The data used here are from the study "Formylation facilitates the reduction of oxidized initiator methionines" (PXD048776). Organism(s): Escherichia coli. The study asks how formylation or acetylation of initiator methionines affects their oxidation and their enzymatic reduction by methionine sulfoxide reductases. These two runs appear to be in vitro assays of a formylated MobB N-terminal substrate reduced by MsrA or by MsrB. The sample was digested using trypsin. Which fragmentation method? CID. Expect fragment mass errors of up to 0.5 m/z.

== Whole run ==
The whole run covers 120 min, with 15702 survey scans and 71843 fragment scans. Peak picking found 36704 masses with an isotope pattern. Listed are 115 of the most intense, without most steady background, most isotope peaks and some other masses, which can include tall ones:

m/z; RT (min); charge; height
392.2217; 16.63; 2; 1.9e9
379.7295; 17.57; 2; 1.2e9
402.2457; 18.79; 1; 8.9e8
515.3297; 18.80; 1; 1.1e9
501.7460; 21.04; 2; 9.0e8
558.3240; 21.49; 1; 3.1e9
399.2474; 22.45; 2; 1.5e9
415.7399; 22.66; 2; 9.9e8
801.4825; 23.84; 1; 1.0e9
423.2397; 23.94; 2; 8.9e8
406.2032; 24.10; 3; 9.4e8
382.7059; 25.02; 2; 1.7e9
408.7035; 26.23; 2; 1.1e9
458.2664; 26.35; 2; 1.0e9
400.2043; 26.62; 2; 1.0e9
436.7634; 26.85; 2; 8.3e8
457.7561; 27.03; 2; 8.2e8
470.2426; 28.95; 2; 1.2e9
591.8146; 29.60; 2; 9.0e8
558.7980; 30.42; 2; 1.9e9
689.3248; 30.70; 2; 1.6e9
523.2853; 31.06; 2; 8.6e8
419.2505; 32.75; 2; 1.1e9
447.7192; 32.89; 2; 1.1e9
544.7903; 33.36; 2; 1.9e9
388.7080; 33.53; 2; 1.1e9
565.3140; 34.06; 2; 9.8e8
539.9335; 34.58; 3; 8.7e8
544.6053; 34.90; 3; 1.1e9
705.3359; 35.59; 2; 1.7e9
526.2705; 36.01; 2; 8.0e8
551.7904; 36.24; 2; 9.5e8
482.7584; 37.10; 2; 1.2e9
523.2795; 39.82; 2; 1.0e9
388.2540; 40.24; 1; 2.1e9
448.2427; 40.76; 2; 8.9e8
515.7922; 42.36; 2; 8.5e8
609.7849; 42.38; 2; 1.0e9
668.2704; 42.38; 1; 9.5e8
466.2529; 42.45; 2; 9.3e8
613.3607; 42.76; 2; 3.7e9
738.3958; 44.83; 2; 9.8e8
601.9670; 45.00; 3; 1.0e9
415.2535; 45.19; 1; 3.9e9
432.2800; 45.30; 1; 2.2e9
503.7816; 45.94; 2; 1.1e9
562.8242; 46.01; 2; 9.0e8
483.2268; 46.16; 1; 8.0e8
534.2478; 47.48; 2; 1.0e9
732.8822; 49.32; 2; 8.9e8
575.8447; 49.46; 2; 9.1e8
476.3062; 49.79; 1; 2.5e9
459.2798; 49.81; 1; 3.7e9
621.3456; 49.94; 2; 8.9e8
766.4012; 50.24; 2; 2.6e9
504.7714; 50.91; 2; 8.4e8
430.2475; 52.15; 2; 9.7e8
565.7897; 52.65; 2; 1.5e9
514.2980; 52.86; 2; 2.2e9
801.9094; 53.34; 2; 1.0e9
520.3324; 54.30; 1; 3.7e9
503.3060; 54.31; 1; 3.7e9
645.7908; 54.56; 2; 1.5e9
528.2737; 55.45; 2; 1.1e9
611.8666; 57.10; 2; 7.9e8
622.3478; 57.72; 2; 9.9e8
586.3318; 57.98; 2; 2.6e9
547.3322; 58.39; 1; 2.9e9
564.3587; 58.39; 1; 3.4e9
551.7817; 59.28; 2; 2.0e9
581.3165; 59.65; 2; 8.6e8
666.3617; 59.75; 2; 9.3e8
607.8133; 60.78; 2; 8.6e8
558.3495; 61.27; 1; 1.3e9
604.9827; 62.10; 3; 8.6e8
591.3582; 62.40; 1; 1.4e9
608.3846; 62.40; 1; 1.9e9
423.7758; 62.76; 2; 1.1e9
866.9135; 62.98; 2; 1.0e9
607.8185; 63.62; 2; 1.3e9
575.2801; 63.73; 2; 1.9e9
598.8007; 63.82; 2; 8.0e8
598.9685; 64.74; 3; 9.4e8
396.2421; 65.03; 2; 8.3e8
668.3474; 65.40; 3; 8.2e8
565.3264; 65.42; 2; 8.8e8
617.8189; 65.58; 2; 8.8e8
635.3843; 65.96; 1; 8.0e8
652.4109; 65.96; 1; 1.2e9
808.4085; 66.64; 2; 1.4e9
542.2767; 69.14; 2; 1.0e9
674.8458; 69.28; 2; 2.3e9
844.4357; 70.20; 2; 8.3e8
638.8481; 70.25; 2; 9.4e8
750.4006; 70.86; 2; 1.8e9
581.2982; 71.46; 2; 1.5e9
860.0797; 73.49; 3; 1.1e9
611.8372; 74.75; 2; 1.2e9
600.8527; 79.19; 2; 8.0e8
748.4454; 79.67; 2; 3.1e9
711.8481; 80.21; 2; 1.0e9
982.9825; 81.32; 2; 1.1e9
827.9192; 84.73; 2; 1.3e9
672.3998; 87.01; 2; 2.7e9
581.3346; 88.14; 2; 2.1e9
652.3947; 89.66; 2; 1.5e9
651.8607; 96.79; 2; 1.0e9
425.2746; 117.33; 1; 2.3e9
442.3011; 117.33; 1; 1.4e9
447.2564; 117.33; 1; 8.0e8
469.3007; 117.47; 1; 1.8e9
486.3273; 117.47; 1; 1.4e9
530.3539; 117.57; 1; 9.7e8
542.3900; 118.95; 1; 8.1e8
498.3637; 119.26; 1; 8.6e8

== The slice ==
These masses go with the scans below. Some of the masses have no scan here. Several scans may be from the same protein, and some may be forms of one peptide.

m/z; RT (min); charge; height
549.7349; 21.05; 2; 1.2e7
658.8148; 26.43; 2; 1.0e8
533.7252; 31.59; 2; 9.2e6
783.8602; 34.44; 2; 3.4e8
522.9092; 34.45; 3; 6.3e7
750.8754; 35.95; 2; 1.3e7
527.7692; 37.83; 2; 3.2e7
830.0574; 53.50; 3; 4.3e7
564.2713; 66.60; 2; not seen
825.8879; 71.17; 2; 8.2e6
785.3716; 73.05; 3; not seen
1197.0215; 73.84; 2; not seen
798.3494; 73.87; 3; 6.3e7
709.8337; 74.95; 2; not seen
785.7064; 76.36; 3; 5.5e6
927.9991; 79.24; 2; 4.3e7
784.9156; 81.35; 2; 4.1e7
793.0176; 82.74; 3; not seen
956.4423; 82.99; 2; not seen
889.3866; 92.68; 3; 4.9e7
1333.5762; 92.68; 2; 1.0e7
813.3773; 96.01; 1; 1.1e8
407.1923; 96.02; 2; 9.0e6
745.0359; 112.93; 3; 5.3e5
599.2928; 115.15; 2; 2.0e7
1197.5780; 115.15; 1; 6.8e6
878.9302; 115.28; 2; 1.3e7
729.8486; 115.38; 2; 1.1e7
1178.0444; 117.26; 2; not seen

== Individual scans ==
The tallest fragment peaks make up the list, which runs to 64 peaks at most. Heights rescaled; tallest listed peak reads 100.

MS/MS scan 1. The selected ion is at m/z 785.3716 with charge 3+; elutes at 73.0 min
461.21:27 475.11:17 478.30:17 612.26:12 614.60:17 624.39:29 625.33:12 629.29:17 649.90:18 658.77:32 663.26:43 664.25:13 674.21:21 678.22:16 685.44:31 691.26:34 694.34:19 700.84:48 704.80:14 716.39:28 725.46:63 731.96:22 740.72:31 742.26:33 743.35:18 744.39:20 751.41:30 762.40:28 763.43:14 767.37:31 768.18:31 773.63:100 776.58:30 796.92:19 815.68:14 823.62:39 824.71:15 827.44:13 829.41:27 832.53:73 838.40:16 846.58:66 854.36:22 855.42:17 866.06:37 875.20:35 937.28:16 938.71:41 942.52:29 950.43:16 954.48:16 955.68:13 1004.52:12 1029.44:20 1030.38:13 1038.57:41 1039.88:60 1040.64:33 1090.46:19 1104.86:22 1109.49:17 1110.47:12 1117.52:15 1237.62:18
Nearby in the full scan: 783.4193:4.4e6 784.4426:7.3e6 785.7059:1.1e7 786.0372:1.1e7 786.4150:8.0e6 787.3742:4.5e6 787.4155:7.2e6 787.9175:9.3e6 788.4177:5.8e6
Candidates:
  YDANNIYLAAQYTQTYNATR (99%)
Source protein: Outer membrane porin C (ompC, P06996)
Peak labels: 461.21 [y4]; 624.39 [y5]; 725.46 [y6]; 954.48 [y8]; 1117.52 [y9]; 658.77 [y11^2]; 694.34 [y12^2]; 832.53 [y14^2]; 691.26 [b6]; 854.36 [b7]; 1109.49 [b10]; 1237.62 [b11]; 700.84 [b12^2]; 815.68 [b14^2]; 866.06 [b15^2]; 1004.52 [b17^2]; 1039.88 [b18^2]; 1090.46 [b19^2]; 950.43 [b8-17]; 938.71 [b16-18^2]; 1038.57 [b9 or y18^2]; 625.33 [y5 iso1]; 1110.47 [b10 iso1]

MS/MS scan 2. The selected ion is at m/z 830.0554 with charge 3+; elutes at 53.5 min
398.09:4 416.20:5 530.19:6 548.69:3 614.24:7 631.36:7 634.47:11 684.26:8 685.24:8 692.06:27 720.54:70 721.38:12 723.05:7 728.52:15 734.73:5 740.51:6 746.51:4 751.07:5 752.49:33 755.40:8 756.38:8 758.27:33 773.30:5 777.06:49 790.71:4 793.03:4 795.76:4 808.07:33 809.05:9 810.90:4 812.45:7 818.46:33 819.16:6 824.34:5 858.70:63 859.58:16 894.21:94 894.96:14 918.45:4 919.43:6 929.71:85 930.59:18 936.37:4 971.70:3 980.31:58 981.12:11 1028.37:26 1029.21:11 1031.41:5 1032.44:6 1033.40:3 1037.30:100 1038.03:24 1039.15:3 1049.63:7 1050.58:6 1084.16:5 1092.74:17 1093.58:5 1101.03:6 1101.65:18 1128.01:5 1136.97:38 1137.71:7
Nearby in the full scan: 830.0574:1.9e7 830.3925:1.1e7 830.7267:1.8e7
Candidates:
  TDAQNTAAYIGN[Deamidated]GDRAETYTGGLK (90%)
Source protein: Outer membrane porin C (ompC, P06996)
Peak labels: 634.47 [y12^2]; 692.06 [y13^2]; 720.54 [y14^2]; 777.06 [y15^2]; 858.70 [y16^2]; 894.21 [y17^2]; 929.71 [y18^2]; 980.31 [y19^2]; 1037.30 [y20^2]; 1101.03 [y21^2]; 1136.97 [y22^2]; 758.27 [y22^3]; 416.20 [b4]; 530.19 [b5]; 631.36 [b6]; 773.30 [b8]; 936.37 [b9]; 810.90 [b16^2]; 728.52 [y21-18^3]; 684.26 [b7-18]; 755.40 [b8-18]; 756.38 [b8-17]; 918.45 [b9-18]; 919.43 [b9-17]; 1032.44 [b10-17]; 1033.40 [b10-17 iso1]

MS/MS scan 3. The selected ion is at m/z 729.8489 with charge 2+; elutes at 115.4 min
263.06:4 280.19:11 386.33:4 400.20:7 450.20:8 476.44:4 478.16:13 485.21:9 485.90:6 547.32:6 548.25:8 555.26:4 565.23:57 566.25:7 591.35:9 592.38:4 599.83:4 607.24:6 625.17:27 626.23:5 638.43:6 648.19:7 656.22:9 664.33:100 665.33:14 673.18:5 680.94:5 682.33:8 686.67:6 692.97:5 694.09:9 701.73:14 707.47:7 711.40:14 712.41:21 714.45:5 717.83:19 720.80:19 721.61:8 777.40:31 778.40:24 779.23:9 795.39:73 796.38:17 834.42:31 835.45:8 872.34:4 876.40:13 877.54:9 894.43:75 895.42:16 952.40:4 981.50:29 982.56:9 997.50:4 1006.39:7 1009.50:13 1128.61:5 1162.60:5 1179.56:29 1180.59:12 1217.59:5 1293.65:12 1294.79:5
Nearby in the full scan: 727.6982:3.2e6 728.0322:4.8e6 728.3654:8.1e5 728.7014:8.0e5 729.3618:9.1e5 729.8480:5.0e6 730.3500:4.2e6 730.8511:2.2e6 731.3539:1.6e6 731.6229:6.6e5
Candidates:
  NTDFFGLVDGLNF (99%)
Source protein: Outer membrane porin C (ompC, P06996)
Peak labels: 280.19 [y2]; 565.23 [y5]; 664.33 [y6]; 777.40 [y7]; 834.42 [y8]; 981.50 [y9]; 1128.61 [y10]; 478.16 [b4]; 625.17 [b5]; 682.33 [b6]; 795.39 [b7]; 894.43 [b8]; 1009.50 [b9]; 1179.56 [b11]; 1293.65 [b12]; 263.06 [y2-17]; 547.32 [y5-18]; 548.25 [y5-17]; 607.24 [b5-18]; 876.40 [b8-18]; 1162.60 [b11-17]; 720.80 [precursor-18^2]; 566.25 [y5 iso1]; 626.23 [b5 iso1]; 665.33 [y6 iso1]; 796.38 [b7 iso1]; 835.45 [y8 iso1]; 877.54 [b8-18 iso1]; 895.42 [b8 iso1]; 982.56 [y9 iso1]; 1180.59 [b11 iso1]; 1294.79 [b12 iso1]

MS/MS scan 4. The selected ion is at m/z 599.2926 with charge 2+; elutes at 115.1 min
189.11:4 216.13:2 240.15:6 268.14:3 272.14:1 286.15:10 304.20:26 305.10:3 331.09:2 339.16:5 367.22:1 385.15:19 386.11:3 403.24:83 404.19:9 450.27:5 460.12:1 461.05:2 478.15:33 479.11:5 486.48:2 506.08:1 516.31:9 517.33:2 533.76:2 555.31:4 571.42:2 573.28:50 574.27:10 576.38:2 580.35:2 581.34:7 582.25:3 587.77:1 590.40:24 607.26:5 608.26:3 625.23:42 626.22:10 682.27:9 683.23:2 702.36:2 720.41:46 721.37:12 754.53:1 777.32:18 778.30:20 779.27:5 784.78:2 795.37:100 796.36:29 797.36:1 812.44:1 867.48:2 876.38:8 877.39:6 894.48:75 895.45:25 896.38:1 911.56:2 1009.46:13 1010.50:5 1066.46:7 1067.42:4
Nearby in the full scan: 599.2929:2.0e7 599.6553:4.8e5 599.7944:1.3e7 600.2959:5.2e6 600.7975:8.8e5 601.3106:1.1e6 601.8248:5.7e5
Against scan 3, this peptide measures about 261.11 Da lighter. Shared peaks include that scan's b4, b5, b6, b7, b8 and b9. Shifted by that mass: that scan's y5 to 304.20 (y3 here), y6 to 403.24 (y4 here), y7 to 516.31 (y5 here), y8 to 573.28 (y6 here), y9 to 720.41 (y7 here).
Candidates:
  NTDFFGLVDGL (99%)
Source protein: Outer membrane porin C (ompC, P06996)
Peak labels: 189.11 [y2]; 304.20 [y3]; 403.24 [y4]; 516.31 [y5]; 573.28 [y6]; 720.41 [y7]; 867.48 [y8]; 216.13 [b2]; 331.09 [b3]; 478.15 [b4]; 625.23 [b5]; 682.27 [b6]; 795.37 [b7]; 894.48 [b8]; 1009.46 [b9]; 1066.46 [b10]; 286.15 [y3-18]; 385.15 [y4-18]; 555.31 [y6-18]; 702.36 [y7-18]; 607.26 [b5-18]; 777.32 [b7-18]; 778.30 [b7-17]; 876.38 [b8-18]; 450.27 [a4]; 590.40 [precursor-18^2]; 386.11 [y4-18 iso1]; 404.19 [y4 iso1]; 479.11 [b4 iso1]; 517.33 [y5 iso1]; 574.27 [y6 iso1]; 626.22 [b5 iso1]; 683.23 [b6 iso1]; 721.37 [y7 iso1]; 779.27 [b7-17 iso1]; 796.36 [b7 iso1]; 895.45 [b8 iso1]; 1010.50 [b9 iso1]; 1067.42 [b10 iso1]

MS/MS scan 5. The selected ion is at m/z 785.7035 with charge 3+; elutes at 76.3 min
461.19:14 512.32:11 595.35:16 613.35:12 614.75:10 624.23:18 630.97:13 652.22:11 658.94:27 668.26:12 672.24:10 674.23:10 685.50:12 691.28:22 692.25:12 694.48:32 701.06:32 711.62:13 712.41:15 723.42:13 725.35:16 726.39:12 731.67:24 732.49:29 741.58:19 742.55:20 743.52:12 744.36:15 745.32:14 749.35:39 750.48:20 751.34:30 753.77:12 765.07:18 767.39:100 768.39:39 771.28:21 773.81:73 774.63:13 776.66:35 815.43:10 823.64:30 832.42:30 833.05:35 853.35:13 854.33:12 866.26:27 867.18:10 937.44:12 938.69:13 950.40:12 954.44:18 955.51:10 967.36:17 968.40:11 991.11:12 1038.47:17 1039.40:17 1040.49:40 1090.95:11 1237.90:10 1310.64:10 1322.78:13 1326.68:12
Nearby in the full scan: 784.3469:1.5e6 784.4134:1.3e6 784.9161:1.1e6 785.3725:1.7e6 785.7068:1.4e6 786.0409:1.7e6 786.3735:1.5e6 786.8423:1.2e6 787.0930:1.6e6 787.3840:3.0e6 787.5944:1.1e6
Candidates:
  YDANNIYLAAQYTQTYNATR via the M+1 peak (60%)
  YDANNIYLAAQ[Deamidated]YTQTYNATR (10%)
  YDANN[Deamidated]IYLAAQYTQTYNATR (10%)
  YDAN[Deamidated]NIYLAAQYTQTYNATR (5%)
  another sequence or form (15%)
Source protein: Outer membrane porin C (ompC, P06996)
Peak labels for the first candidate: 461.19 [y4]; 624.23 [y5]; 725.35 [y6]; 853.35 [y7]; 954.44 [y8]; 658.94 [y11^2]; 694.48 [y12^2]; 832.42 [y14^2]; 691.28 [b6]; 967.36 [b8]; 701.06 [b12^2]; 815.43 [b14^2]; 674.23 [b6-17]; 950.40 [b8-17]; 751.34 [b13^2 or y13^2]; 1038.47 [b9 or y18^2]; 692.25 [b6 iso1]; 955.51 [y8 iso1]; 968.40 [b8 iso1]

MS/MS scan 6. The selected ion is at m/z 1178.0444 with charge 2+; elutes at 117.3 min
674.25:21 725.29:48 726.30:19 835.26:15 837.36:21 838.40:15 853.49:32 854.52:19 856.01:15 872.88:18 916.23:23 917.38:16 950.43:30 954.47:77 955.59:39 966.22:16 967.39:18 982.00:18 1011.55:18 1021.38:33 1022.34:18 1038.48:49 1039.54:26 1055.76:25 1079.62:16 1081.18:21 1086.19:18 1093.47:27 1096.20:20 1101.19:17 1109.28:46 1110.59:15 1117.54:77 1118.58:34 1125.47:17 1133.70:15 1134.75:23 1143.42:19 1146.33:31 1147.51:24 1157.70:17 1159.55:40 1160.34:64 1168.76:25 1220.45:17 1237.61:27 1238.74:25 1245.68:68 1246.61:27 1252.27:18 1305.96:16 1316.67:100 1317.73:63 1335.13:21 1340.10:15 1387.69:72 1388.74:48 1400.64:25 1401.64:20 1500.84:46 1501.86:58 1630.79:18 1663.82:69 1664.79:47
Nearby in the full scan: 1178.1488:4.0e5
Candidates:
  YDANN[Deamidated]IYLAAQYTQTYNATR (45%)
  YDAN[Deamidated]NIYLAAQYTQTYNATR (45%)
Localization is not certain.
Source protein: Outer membrane porin C (ompC, P06996)
Peak labels for the first candidate: 725.29 [y6]; 853.49 [y7]; 954.47 [y8]; 1117.54 [y9]; 1245.68 [y10]; 1316.67 [y11]; 1387.69 [y12]; 1500.84 [y13]; 1663.82 [y14]; 1039.54 [b9]; 1110.59 [b10]; 1630.79 [b14]; 674.25 [b6-18]; 837.36 [b7-18]; 950.43 [b8-18]; 1093.47 [b10-17]; 1011.55 [a9]; 726.30 [y6 iso1]; 854.52 [y7 iso1]; 955.59 [y8 iso1]; 1118.58 [y9 iso1]; 1246.61 [y10 iso1]; 1317.73 [y11 iso1]; 1388.74 [y12 iso1]; 1664.79 [y14 iso1]

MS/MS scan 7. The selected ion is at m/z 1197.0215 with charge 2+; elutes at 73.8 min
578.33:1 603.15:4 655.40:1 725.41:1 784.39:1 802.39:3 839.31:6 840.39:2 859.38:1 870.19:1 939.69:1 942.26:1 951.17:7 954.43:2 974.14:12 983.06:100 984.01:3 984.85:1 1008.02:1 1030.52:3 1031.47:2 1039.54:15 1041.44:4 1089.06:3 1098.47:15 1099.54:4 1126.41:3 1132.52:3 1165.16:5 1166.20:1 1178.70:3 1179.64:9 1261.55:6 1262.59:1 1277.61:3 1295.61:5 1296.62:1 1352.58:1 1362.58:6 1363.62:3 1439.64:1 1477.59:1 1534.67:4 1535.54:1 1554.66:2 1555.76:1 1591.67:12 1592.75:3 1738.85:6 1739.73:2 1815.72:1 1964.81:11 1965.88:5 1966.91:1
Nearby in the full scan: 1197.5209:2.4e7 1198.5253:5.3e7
Candidates:
  TDVLPEFGGDTYGSDNFM[Oxidation]QQR (99%)
Source protein: Outer membrane porin C (ompC, P06996)
Peak labels: 578.33 [y4]; 725.41 [y5]; 839.31 [y6]; 954.43 [y7]; 1041.44 [y8]; 1098.47 [y9]; 1261.55 [y10]; 1362.58 [y11]; 1534.67 [y13]; 1591.67 [y14]; 1738.85 [y15]; 1964.81 [y17]; 983.06 [y17^2]; 1039.54 [y18^2]; 1089.06 [y19^2]; 802.39 [b7]; 859.38 [b8]; 1031.47 [b10]; 1132.52 [b11]; 1295.61 [b12]; 1352.58 [b13]; 1439.64 [b14]; 1554.66 [b15]; 974.14 [y17-18^2]; 1030.52 [y18-18^2]; 784.39 [b7-18]; 1277.61 [b12-18]; 840.39 [y6 iso1]; 1099.54 [y9 iso1]; 1262.59 [y10 iso1]; 1296.62 [b12 iso1]; 1363.62 [y11 iso1]; 1535.54 [y13 iso1]; 1555.76 [b15 iso1]; 1592.75 [y14 iso1]; 1739.73 [y15 iso1]; 1965.88 [y17 iso1]

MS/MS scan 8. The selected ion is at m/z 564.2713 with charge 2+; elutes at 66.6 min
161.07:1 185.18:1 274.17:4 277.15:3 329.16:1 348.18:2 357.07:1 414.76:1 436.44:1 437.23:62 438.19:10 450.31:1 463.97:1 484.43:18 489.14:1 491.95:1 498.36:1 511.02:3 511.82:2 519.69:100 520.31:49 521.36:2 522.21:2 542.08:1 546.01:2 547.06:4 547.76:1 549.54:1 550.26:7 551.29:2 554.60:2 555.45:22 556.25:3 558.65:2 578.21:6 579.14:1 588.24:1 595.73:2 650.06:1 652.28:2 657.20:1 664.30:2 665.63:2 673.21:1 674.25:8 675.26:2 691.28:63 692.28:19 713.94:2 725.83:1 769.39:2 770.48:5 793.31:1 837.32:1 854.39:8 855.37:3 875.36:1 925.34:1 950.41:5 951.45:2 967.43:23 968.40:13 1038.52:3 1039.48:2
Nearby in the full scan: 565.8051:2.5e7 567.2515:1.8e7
Candidates:
  YDANNIYLAA (99%)
Source protein: Outer membrane porin C (ompC, P06996) (or a close relative)
Peak labels: 274.17 [y3]; 437.23 [y4]; 550.26 [y5]; 578.21 [b5]; 691.28 [b6]; 854.39 [b7]; 967.43 [b8]; 1038.52 [b9]; 674.25 [b6-17]; 950.41 [b8-17]; 555.45 [precursor-18^2]; 438.19 [y4 iso1]; 551.29 [y5 iso1]; 579.14 [b5 iso1]; 675.26 [b6-17 iso1]; 692.28 [b6 iso1]; 855.37 [b7 iso1]; 951.45 [b8-17 iso1]; 968.40 [b8 iso1]; 1039.48 [b9 iso1]

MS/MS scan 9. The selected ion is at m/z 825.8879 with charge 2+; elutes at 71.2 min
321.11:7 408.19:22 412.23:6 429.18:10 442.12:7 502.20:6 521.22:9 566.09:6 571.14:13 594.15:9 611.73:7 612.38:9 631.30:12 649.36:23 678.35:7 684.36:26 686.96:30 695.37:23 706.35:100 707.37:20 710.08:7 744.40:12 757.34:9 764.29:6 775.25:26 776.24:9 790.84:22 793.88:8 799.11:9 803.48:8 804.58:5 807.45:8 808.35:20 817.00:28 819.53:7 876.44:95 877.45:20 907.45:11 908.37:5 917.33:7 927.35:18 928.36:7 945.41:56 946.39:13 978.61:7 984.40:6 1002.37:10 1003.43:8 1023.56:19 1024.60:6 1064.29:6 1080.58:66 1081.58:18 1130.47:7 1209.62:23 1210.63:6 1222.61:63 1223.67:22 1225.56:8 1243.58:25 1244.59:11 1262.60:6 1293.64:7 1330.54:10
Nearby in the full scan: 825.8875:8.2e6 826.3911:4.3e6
Candidates:
  YDYEGFGIGGAISSSK (99%)
Source protein: Outer membrane porin C (ompC, P06996)
Peak labels: 321.11 [y3]; 408.19 [y4]; 521.22 [y5]; 649.36 [y7]; 706.35 [y8]; 819.53 [y9]; 876.44 [y10]; 1023.56 [y11]; 1080.58 [y12]; 1209.62 [y13]; 686.96 [y14^2]; 744.40 [y15^2]; 442.12 [b3]; 571.14 [b4]; 775.25 [b6]; 945.41 [b8]; 1002.37 [b9]; 1130.47 [b11]; 1243.58 [b12]; 1330.54 [b13]; 631.30 [y7-18]; 757.34 [b6-18]; 927.35 [b8-18]; 984.40 [b9-18]; 1225.56 [b12-18]; 917.33 [a8]; 817.00 [precursor-18^2]; 707.37 [y8 iso1]; 776.24 [b6 iso1]; 877.45 [y10 iso1]; 928.36 [b8-18 iso1]; 946.39 [b8 iso1]; 1024.60 [y11 iso1]; 1081.58 [y12 iso1]; 1210.63 [y13 iso1]; 1244.59 [b12 iso1]

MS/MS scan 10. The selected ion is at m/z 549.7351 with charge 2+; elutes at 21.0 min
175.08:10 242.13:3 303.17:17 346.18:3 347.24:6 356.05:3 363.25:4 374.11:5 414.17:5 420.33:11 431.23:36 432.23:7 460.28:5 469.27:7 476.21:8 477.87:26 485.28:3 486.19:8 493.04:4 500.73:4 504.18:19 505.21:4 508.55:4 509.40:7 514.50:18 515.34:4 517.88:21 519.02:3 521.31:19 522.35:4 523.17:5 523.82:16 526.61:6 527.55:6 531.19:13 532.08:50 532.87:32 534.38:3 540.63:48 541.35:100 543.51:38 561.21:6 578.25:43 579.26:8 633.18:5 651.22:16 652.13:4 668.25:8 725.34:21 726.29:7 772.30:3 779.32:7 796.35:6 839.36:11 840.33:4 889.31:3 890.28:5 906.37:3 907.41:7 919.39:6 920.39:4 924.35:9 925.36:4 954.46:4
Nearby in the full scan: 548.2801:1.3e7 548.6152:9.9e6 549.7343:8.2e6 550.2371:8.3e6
Against scan 7, the neutral mass is about 1294.57 Da lighter. The peaks in common include scan 7's y4, y5, y6 and y7.
Candidates:
  GSDNFM[Oxidation]QQR (99%)
Source protein: Outer membrane porin C (ompC, P06996)
Peak labels: 175.08 [y1]; 303.17 [y2]; 431.23 [y3]; 578.25 [y4]; 725.34 [y5]; 363.25 [y5^2]; 839.36 [y6]; 420.33 [y6^2]; 954.46 [y7]; 477.87 [y7^2]; 374.11 [b4]; 668.25 [b6]; 796.35 [b7]; 924.35 [b8]; 414.17 [y3-17]; 561.21 [y4-17]; 242.13 [b3-18]; 356.05 [b4-18]; 504.18 [b5-17]; 651.22 [b6-17]; 779.32 [b7-17]; 906.37 [b8-18]; 907.41 [b8-17]; 346.18 [a4]; 521.31 [y8^2 or b5]; 540.63 [precursor-18^2]; 432.23 [y3 iso1]; 505.21 [b5-17 iso1]; 579.26 [y4 iso1]; 652.13 [b6-17 iso1]; 726.29 [y5 iso1]; 840.33 [y6 iso1]; 925.36 [b8 iso1]

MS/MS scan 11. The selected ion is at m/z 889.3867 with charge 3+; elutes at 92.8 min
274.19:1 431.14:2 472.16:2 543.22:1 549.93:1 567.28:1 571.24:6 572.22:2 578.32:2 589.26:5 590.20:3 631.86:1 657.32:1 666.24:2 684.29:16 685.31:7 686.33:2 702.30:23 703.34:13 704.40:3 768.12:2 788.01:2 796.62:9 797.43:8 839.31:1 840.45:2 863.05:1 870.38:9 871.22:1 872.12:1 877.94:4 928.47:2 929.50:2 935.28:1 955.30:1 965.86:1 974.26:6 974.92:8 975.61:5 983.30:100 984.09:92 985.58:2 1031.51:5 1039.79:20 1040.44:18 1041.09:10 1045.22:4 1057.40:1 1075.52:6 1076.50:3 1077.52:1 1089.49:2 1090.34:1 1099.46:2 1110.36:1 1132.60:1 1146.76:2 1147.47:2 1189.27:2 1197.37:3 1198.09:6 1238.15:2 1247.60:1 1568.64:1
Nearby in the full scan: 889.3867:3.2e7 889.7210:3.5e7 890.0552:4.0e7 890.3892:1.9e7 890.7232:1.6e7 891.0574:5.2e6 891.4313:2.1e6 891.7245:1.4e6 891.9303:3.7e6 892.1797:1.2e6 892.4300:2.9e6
Against scan 7, the neutral mass is about 273.11 Da heavier. Recurring here: that scan's y8, y17^2 and y18^2. Moved by the same mass: scan 7's b7 to 1075.52 (b9 here).
Candidates:
  SWTDVLPEFGGDTYGSDNFM[Oxidation]QQR (99%)
Source protein: Outer membrane porin C (ompC, P06996)
Peak labels: 1041.09 [y8]; 796.62 [y14^2]; 983.30 [y17^2]; 1039.79 [y18^2]; 1197.37 [y21^2]; 589.26 [b5]; 702.30 [b6]; 1075.52 [b9]; 1045.22 [b19^2]; 472.16 [b4-18]; 571.24 [b5-18]; 684.29 [b6-18]; 572.22 [b5-18 iso1]; 685.31 [b6-18 iso1]; 1076.50 [b9 iso1]

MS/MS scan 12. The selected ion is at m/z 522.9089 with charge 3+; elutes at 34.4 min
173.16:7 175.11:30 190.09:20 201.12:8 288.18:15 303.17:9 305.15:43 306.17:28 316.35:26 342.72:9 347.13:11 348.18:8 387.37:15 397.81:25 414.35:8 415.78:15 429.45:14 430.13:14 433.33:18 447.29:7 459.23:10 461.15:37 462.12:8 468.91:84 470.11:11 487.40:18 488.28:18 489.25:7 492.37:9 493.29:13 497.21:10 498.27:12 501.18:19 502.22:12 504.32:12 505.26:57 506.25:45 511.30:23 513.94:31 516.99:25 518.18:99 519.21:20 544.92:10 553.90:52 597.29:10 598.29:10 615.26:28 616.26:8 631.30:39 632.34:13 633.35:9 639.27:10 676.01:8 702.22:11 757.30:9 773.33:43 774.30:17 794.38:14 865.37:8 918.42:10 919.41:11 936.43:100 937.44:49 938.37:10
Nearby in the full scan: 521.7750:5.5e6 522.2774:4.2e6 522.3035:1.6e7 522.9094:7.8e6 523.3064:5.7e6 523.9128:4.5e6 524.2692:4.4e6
Compared with scan 2, the neutral mass is about 921.44 Da lighter. The peaks in common include that scan's b8. Shifted by that mass, divided by the ion's charge: scan 2's y16^2 to 397.81 (y7^2 here), y17^2 to 433.33 (y8^2 here), y22^2 to 676.01 (y13^2 here).
Candidates:
  TDAQNTAAYIGNGDR (99%)
Source protein: Outer membrane porin C (ompC, P06996)
Peak labels: 175.11 [y1]; 347.13 [y3]; 461.15 [y4]; 518.18 [y5]; 794.38 [y7]; 397.81 [y7^2]; 865.37 [y8]; 433.33 [y8^2]; 676.01 [y13^2]; 288.18 [b3]; 702.22 [b7]; 773.33 [b8]; 387.37 [b8^2]; 553.90 [b11^2]; 639.27 [b13^2]; 501.18 [y5-17]; 342.72 [b7-18^2]; 544.92 [b11-18^2]; 316.35 [y6^2 or b6^2]; 468.91 [y9^2 or b9^2]; 631.30 [y6 or b6]; 918.42 [b9-18 or y9-18]; 919.41 [y9-17 or b9-17]; 936.43 [y9 or b9]; 462.12 [y4 iso1]; 774.30 [b8 iso1]

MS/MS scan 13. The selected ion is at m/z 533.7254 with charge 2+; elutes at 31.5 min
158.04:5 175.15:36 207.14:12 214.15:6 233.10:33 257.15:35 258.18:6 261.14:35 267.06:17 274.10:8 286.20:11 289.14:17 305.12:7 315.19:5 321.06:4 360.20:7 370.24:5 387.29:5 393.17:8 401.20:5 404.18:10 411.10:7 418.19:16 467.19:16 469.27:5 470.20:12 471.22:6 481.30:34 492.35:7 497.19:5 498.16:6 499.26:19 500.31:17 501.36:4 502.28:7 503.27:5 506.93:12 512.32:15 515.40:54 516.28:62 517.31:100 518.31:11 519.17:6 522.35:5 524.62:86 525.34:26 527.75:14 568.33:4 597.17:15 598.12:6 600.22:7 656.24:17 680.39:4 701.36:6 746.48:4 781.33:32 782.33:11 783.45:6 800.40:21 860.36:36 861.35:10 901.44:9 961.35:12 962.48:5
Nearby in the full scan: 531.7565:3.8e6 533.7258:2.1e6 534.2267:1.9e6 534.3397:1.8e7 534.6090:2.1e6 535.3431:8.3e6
Candidates:
  NGNPSGEGFTS (98%)
Source protein: Outer membrane porin C (ompC, P06996)
Peak labels: 207.14 [y2]; 411.10 [y4]; 597.17 [y6]; 781.33 [y8]; 286.20 [b3]; 470.20 [b5]; 656.24 [b7]; 860.36 [b9]; 961.35 [b10]; 393.17 [y4-18]; 522.35 [y5-18]; 524.62 [precursor-18^2]; 598.12 [y6 iso1]; 782.33 [y8 iso1]; 861.35 [b9 iso1]; 962.48 [b10 iso1]

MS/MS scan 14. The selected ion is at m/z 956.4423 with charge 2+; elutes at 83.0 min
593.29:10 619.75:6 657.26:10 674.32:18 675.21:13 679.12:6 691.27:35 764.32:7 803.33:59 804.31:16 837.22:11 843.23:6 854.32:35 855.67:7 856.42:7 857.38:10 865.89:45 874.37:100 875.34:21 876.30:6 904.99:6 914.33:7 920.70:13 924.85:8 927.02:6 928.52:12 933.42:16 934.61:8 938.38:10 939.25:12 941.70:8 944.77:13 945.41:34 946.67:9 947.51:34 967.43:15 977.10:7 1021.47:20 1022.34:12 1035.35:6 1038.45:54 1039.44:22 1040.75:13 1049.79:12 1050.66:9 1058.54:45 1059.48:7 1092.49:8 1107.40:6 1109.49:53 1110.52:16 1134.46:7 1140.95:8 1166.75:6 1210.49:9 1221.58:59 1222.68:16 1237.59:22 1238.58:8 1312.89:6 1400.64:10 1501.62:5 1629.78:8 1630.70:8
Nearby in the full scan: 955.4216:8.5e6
Compared with scan 1, this peptide measures about 442.22 Da lighter. Recurring here: scan 1's b6, b7, b10 and b11.
Candidates:
  YDANNIYLAAQYTQTY (99%)
Source protein: Outer membrane porin C (ompC, P06996)
Peak labels: 803.33 [y6]; 874.37 [y7]; 945.41 [y8]; 1058.54 [y9]; 1221.58 [y10]; 691.27 [b6]; 854.32 [b7]; 967.43 [b8]; 1038.45 [b9]; 1109.49 [b10]; 1237.59 [b11]; 1400.64 [b12]; 1501.62 [b13]; 1629.78 [b14]; 657.26 [y5-18]; 856.42 [y7-18]; 857.38 [y7-17]; 674.32 [b6-17]; 837.22 [b7-17]; 1021.47 [b9-17]; 1092.49 [b10-17]; 947.51 [precursor-18^2]; 804.31 [y6 iso1]; 875.34 [y7 iso1]; 1022.34 [b9-17 iso1]; 1039.44 [b9 iso1]; 1059.48 [y9 iso1]; 1110.52 [b10 iso1]; 1222.68 [y10 iso1]; 1238.58 [b11 iso1]; 1630.70 [b14 iso1]

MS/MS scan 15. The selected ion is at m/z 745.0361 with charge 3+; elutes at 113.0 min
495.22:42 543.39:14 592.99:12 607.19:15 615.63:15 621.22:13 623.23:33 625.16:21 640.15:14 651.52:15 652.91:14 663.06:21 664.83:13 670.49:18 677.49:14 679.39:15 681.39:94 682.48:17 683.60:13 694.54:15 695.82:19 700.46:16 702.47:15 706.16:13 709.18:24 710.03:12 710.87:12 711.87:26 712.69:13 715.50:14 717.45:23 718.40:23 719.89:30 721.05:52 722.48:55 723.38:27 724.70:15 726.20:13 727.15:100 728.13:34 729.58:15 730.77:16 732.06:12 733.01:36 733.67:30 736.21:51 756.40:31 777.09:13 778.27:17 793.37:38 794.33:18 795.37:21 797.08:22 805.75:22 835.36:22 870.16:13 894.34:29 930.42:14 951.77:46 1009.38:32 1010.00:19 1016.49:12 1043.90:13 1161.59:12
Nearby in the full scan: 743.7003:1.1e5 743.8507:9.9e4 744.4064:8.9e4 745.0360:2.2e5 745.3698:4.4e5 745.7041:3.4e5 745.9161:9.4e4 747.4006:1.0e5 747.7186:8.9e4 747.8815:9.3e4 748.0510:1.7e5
Against scan 3, the neutral mass is about 774.40 Da heavier. Recurring here: scan 3's b5, b7, b8 and b9.
Candidates:
  NTDFFGLVDGLNFAVQYQGK (99%)
Source protein: Outer membrane porin C (ompC, P06996)
Peak labels: 495.22 [y4]; 623.23 [y5]; 722.48 [y6]; 793.37 [y7]; 670.49 [y12^2]; 719.89 [y13^2]; 625.16 [b5]; 795.37 [b7]; 894.34 [b8]; 1009.38 [b9]; 721.05 [b13^2]; 756.40 [b14^2]; 805.75 [b15^2]; 1043.90 [b19^2]; 607.19 [b5-18]; 778.27 [b7-17]; 951.77 [b17^2 or y17^2]; 723.38 [y6 iso1]; 794.33 [y7 iso1]

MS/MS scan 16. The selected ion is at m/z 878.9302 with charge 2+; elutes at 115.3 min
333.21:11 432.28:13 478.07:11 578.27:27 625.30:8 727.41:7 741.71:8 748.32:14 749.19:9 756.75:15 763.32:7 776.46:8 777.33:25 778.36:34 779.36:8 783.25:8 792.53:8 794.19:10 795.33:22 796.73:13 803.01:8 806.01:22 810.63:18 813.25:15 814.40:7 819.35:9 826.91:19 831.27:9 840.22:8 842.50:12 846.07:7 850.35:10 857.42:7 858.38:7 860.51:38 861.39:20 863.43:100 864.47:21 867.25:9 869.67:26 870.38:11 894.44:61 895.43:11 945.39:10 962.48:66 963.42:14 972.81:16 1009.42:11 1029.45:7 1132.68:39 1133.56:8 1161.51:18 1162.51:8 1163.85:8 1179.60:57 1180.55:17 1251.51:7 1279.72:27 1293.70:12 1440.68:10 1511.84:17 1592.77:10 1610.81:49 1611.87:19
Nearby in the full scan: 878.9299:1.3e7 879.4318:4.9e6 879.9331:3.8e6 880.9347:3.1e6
Relative to scan 3, this peptide measures about 298.16 Da heavier. The peaks in common include scan 3's b4, b5, b7, b8, b9, b11 and b12. Shifted by that mass: scan 3's y2 to 578.27 (y5 here), y5 to 863.43 (y8 here), y6 to 962.48 (y9 here), y8 to 1132.68 (y11 here), y9 to 1279.72 (y12 here).
Candidates:
  NTDFFGLVDGLNFAVQ (99%)
Source protein: Outer membrane porin C (ompC, P06996)
Peak labels: 578.27 [y5]; 748.32 [y7]; 863.43 [y8]; 962.48 [y9]; 1132.68 [y11]; 1279.72 [y12]; 478.07 [b4]; 625.30 [b5]; 795.33 [b7]; 894.44 [b8]; 1009.42 [b9]; 1179.60 [b11]; 1293.70 [b12]; 1440.68 [b13]; 1511.84 [b14]; 1610.81 [b15]; 777.33 [b7-18]; 778.36 [b7-17]; 1161.51 [b11-18]; 1592.77 [b15-18]; 749.19 [y7 iso1]; 779.36 [b7-17 iso1]; 864.47 [y8 iso1]; 895.43 [b8 iso1]; 963.42 [y9 iso1]; 1133.56 [y11 iso1]; 1180.55 [b11 iso1]; 1611.87 [b15 iso1]

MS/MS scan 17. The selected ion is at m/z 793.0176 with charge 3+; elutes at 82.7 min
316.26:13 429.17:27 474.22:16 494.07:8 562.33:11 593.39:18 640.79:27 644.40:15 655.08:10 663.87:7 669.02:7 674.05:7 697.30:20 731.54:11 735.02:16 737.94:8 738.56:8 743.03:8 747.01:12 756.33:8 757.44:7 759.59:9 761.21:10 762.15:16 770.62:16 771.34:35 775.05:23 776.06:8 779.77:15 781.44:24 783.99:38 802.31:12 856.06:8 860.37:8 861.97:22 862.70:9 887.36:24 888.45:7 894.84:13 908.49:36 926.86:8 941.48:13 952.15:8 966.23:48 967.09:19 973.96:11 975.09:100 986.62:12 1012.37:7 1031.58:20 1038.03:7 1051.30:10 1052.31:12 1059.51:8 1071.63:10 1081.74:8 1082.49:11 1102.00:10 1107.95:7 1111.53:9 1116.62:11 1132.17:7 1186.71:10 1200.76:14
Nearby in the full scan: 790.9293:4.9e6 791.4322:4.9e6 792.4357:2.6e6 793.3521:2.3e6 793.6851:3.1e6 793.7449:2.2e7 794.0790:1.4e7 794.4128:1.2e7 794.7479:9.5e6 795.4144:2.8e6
Against scan 7, this peptide measures about 16.00 Da lighter. Recurring here: scan 7's b7. Shifted by that mass, divided by the ion's charge: scan 7's y4 to 562.33, y9 to 1082.49, y17^2 to 975.09.
Candidates:
  TDVLPEFGGDTYGSDNFMQQR (99%)
Source protein: Outer membrane porin C (ompC, P06996)
Peak labels: 562.33 [y4]; 1082.49 [y9]; 674.05 [y11^2]; 731.54 [y12^2]; 861.97 [y15^2]; 926.86 [y16^2]; 975.09 [y17^2]; 316.26 [b3]; 429.17 [b4]; 802.31 [b7]; 908.49 [b17^2]; 973.96 [b18^2]; 1038.03 [b19^2]; 1102.00 [b20^2]; 966.23 [y17-18^2]; 1031.58 [b10 or y18^2]

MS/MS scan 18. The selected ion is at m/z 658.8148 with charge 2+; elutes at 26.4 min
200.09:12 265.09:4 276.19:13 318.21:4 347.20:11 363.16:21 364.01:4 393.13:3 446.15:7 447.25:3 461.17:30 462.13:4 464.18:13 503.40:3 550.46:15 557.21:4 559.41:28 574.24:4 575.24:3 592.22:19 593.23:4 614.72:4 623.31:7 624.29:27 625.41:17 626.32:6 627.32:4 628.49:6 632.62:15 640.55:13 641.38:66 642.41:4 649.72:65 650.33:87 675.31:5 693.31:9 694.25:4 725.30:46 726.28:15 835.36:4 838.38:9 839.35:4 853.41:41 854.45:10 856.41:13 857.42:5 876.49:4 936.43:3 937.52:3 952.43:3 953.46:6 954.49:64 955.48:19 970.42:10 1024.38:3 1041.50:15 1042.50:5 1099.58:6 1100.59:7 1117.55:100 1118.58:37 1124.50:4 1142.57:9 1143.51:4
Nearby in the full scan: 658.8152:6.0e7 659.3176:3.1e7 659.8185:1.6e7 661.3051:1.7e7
Compared with scan 1, the neutral mass is about 1037.48 Da lighter. Recurring here: scan 1's y4, y5, y6, y8 and y9. Shifted by that mass: that scan's b11 to 200.09 (b2 here).
Candidates:
  AQYTQTYNATR (99%)
Source protein: Outer membrane porin C (ompC, P06996)
Peak labels: 276.19 [y2]; 347.20 [y3]; 461.17 [y4]; 624.29 [y5]; 725.30 [y6]; 853.41 [y7]; 954.49 [y8]; 1117.55 [y9]; 559.41 [y9^2]; 623.31 [y10^2]; 200.09 [b2]; 363.16 [b3]; 464.18 [b4]; 592.22 [b5]; 693.31 [b6]; 856.41 [b7]; 970.42 [b8]; 1041.50 [b9]; 1142.57 [b10]; 835.36 [y7-18]; 936.43 [y8-18]; 1099.58 [y9-18]; 1100.59 [y9-17]; 550.46 [y9-18^2]; 446.15 [b4-18]; 574.24 [b5-18]; 675.31 [b6-18]; 838.38 [b7-18]; 952.43 [b8-18]; 953.46 [b8-17]; 1024.38 [b9-17]; 1124.50 [b10-18]; 649.72 [precursor-18^2]; 364.01 [b3 iso1]; 462.13 [y4 iso1]; 593.23 [b5 iso1]; 694.25 [b6 iso1]; 726.28 [y6 iso1]; 854.45 [y7 iso1]; 857.42 [b7 iso1]; 955.48 [y8 iso1]; 1042.50 [b9 iso1]; 1118.58 [y9 iso1]; 1143.51 [b10 iso1]

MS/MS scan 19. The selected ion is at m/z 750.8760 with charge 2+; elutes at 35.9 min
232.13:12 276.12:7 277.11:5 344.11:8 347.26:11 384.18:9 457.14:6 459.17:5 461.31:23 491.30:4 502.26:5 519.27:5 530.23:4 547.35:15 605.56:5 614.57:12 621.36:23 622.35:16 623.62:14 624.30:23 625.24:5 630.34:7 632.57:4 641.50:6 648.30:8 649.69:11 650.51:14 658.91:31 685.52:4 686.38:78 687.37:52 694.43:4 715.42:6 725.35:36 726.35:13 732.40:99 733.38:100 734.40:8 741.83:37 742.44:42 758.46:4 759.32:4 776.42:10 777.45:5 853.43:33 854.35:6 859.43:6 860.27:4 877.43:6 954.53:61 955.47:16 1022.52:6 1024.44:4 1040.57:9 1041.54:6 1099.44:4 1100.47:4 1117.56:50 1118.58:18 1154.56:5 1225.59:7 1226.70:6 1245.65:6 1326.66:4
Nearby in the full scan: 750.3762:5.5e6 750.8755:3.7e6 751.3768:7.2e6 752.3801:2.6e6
Compared with scan 18, this peptide measures about 184.12 Da heavier. Shared peaks include scan 18's y3, y4, y5, y6, y7, y8, y9 and y10^2. Moved by the same mass: that scan's b2 to 384.18 (b4 here), b3 to 547.35 (b5 here), b4 to 648.30 (b6 here), b5 to 776.42 (b7 here), b6 to 877.43 (b8 here).
Candidates:
  LAAQYTQTYNATR (99%)
Source protein: Outer membrane porin C (ompC, P06996)
Peak labels: 276.12 [y2]; 347.26 [y3]; 461.31 [y4]; 624.30 [y5]; 725.35 [y6]; 853.43 [y7]; 954.53 [y8]; 1117.56 [y9]; 1245.65 [y10]; 623.62 [y10^2]; 658.91 [y11^2]; 694.43 [y12^2]; 384.18 [b4]; 547.35 [b5]; 648.30 [b6]; 776.42 [b7]; 877.43 [b8]; 1040.57 [b9]; 1154.56 [b10]; 1225.59 [b11]; 1326.66 [b12]; 1100.47 [y9-17]; 614.57 [y10-18^2]; 530.23 [b5-17]; 630.34 [b6-18]; 758.46 [b7-18]; 759.32 [b7-17]; 859.43 [b8-18]; 1022.52 [b9-18]; 519.27 [a5]; 741.83 [precursor-18^2]; 625.24 [y5 iso1]; 726.35 [y6 iso1]; 777.45 [b7 iso1]; 854.35 [y7 iso1]; 860.27 [b8-18 iso1]; 955.47 [y8 iso1]; 1041.54 [b9 iso1]; 1118.58 [y9 iso1]; 1226.70 [b11 iso1]

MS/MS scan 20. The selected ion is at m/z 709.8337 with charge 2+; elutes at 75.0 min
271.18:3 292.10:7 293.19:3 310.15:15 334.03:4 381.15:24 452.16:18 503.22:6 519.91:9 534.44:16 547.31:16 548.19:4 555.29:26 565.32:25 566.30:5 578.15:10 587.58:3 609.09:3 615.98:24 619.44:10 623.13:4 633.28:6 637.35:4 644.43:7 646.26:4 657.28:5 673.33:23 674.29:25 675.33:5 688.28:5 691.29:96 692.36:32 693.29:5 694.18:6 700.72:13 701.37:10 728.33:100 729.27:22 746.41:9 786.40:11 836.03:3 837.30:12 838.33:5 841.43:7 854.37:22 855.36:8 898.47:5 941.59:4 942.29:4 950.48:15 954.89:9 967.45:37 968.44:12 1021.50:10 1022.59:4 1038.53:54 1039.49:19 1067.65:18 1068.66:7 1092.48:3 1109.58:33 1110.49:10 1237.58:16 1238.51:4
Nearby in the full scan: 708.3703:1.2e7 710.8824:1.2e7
Against scan 8, this peptide measures about 291.12 Da heavier. Shared peaks include scan 8's b5, b6, b7, b8 and b9. Shifted by that mass: scan 8's y3 to 565.32 (y5 here), y4 to 728.33 (y6 here), y5 to 841.43 (y7 here).
Candidates:
  YDANNIYLAAQY (99%)
Source protein: Outer membrane porin C (ompC, P06996)
Peak labels: 310.15 [y2]; 381.15 [y3]; 452.16 [y4]; 565.32 [y5]; 728.33 [y6]; 841.43 [y7]; 578.15 [b5]; 691.29 [b6]; 854.37 [b7]; 967.45 [b8]; 1038.53 [b9]; 1109.58 [b10]; 1237.58 [b11]; 292.10 [y2-18]; 547.31 [y5-18]; 673.33 [b6-18]; 674.29 [b6-17]; 837.30 [b7-17]; 950.48 [b8-17]; 1021.50 [b9-17]; 1092.48 [b10-17]; 700.72 [precursor-18^2]; 566.30 [y5 iso1]; 675.33 [b6-17 iso1]; 692.36 [b6 iso1]; 729.27 [y6 iso1]; 838.33 [b7-17 iso1]; 855.36 [b7 iso1]; 968.44 [b8 iso1]; 1022.59 [b9-17 iso1]; 1039.49 [b9 iso1]; 1110.49 [b10 iso1]

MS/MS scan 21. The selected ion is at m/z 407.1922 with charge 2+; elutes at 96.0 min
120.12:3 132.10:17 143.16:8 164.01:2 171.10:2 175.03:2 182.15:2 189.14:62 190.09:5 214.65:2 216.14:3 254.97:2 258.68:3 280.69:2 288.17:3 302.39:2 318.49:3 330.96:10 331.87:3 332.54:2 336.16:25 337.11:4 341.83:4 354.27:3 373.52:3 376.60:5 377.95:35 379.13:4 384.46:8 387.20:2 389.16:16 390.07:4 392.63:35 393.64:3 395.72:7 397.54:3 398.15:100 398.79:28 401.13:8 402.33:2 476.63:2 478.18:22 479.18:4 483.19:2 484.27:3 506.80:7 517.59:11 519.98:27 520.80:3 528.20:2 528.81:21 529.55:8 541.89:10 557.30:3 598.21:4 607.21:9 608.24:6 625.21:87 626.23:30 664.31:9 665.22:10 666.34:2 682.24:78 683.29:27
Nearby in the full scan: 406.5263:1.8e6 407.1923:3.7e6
Compared with scan 4, this peptide measures about 384.20 Da lighter. Recurring here: that scan's b2, b3, b4, b5, b6 and y2. Shifted by that mass: that scan's y5 to 132.10 (y1 here), y7 to 336.16 (y3 here), y8 to 483.19 (y4 here).
Candidates:
  NTDFFGL (98%)
Source protein: Outer membrane porin C (ompC, P06996) (or a close relative)
Peak labels: 132.10 [y1]; 189.14 [y2]; 336.16 [y3]; 483.19 [y4]; 598.21 [y5]; 216.14 [b2]; 330.96 [b3]; 478.18 [b4]; 625.21 [b5]; 682.24 [b6]; 171.10 [y2-18]; 607.21 [b5-18]; 664.31 [b6-18]; 665.22 [b6-17]; 398.15 [precursor-18^2]; 120.12 [immonium F]; 479.18 [b4 iso1]; 626.23 [b5 iso1]; 666.34 [b6-17 iso1]; 683.29 [b6 iso1]

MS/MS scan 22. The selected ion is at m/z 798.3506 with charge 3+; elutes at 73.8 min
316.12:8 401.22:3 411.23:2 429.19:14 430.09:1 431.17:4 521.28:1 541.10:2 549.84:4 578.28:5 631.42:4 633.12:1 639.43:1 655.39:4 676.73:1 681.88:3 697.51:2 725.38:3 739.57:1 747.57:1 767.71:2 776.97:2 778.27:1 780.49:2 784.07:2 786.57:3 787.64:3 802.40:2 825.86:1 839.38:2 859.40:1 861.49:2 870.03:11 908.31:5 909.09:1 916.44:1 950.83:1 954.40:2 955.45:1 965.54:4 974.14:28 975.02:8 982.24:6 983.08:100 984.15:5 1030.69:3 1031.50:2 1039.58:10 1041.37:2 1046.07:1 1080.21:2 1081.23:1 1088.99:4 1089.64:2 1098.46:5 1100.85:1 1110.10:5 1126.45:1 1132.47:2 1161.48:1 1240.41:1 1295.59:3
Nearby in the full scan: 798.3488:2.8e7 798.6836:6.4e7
Same neutral mass as scan 7, at another charge and at about the same time. The peaks in common include that scan's b12, y4, y5, y8, y9, y17^2, y18^2 and y19^2.
Candidates:
  TDVLPEFGGDTYGSDNFM[Oxidation]QQR (99%)
Source protein: Outer membrane porin C (ompC, P06996)
Peak labels: 431.17 [y3]; 578.28 [y4]; 725.38 [y5]; 1041.37 [y8]; 1098.46 [y9]; 549.84 [y9^2]; 631.42 [y10^2]; 681.88 [y11^2]; 870.03 [y15^2]; 983.08 [y17^2]; 1039.58 [y18^2]; 1088.99 [y19^2]; 316.12 [b3]; 429.19 [b4]; 655.39 [b6]; 1132.47 [b11]; 1295.59 [b12]; 908.31 [b17^2]; 1110.10 [b20^2]; 974.14 [y17-18^2]; 401.22 [a4]; 430.09 [b4 iso1]

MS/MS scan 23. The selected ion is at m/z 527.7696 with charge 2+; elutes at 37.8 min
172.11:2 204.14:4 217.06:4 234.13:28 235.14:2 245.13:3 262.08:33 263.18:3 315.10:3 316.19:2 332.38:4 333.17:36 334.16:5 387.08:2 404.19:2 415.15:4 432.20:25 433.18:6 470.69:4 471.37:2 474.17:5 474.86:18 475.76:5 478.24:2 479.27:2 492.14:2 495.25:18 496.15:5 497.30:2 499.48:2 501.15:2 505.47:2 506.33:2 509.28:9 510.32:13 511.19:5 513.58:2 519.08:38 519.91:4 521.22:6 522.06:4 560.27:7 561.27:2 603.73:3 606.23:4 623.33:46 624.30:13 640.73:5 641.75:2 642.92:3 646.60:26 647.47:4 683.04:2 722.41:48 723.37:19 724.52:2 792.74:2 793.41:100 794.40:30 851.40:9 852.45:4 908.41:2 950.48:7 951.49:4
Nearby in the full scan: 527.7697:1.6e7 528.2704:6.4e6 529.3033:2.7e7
Relative to scan 15, the neutral mass is about 1178.56 Da lighter. The peaks in common include that scan's y4, y5, y6 and y7.
Candidates:
  NFAVQYQGK (99%)
Source protein: Outer membrane porin C (ompC, P06996)
Peak labels: 204.14 [y2]; 495.25 [y4]; 623.33 [y5]; 722.41 [y6]; 793.41 [y7]; 262.08 [b2]; 333.17 [b3]; 432.20 [b4]; 560.27 [b5]; 723.37 [b6]; 851.40 [b7]; 908.41 [b8]; 478.24 [y4-17]; 606.23 [y5-17]; 245.13 [b2-17]; 415.15 [b4-17]; 234.13 [a2]; 404.19 [a4]; 519.08 [precursor-18^2]; 433.18 [b4 iso1]; 496.15 [y4 iso1]; 561.27 [b5 iso1]; 624.30 [y5 iso1]; 724.52 [b6 iso1]; 794.40 [y7 iso1]; 852.45 [b7 iso1]

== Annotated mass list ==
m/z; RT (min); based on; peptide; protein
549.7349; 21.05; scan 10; GSDNFM[Oxidation]QQR; ompC
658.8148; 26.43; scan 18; AQYTQTYNATR; ompC
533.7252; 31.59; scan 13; NGNPSGEGFTS; ompC
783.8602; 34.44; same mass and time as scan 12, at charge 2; TDAQNTAAYIGNGDR; ompC
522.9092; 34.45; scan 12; TDAQNTAAYIGNGDR; ompC
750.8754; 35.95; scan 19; LAAQYTQTYNATR; ompC
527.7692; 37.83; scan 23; NFAVQYQGK; ompC
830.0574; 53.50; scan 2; TDAQNTAAYIGN[Deamidated]GDRAETYTGGLK; ompC
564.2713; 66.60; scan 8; YDANNIYLAA; ompC (or a close relative)
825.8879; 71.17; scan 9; YDYEGFGIGGAISSSK; ompC
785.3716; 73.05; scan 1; YDANNIYLAAQYTQTYNATR; ompC
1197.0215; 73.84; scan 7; TDVLPEFGGDTYGSDNFM[Oxidation]QQR; ompC
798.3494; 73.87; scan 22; TDVLPEFGGDTYGSDNFM[Oxidation]QQR; ompC
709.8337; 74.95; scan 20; YDANNIYLAAQY; ompC
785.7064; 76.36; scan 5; YDANNIYLAAQYTQTYNATR via the M+1 peak (modification uncertain); ompC
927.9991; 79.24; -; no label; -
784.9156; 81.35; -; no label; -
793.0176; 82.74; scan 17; TDVLPEFGGDTYGSDNFMQQR; ompC
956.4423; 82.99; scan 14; YDANNIYLAAQYTQTY; ompC
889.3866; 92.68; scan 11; SWTDVLPEFGGDTYGSDNFM[Oxidation]QQR; ompC
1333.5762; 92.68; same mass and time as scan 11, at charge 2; SWTDVLPEFGGDTYGSDNFM[Oxidation]QQR; ompC
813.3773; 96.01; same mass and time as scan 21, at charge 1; NTDFFGL; ompC (or a close relative)
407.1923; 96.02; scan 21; NTDFFGL; ompC (or a close relative)
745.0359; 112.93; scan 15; NTDFFGLVDGLNFAVQYQGK; ompC
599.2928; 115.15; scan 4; NTDFFGLVDGL; ompC
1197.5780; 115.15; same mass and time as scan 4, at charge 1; NTDFFGLVDGL; ompC
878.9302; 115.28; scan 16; NTDFFGLVDGLNFAVQ; ompC
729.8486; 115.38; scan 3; NTDFFGLVDGLNF; ompC
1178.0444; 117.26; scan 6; YDANN[Deamidated]IYLAAQYTQTYNATR (site uncertain); ompC

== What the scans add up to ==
- Scans 1, 2, 3, 4, 5, 6, 7, 8, 9, 10, 11, 12, 13, 14, 15, 16, 17, 18, 19, 20, 21, 22 and 23: 19 peptides of Outer membrane porin C (ompC, P06996). These scans cover residues 123-145, 154-184, 207-222 and 224-267 of its 367 residues. 2 of the peptides could also come from a close relative.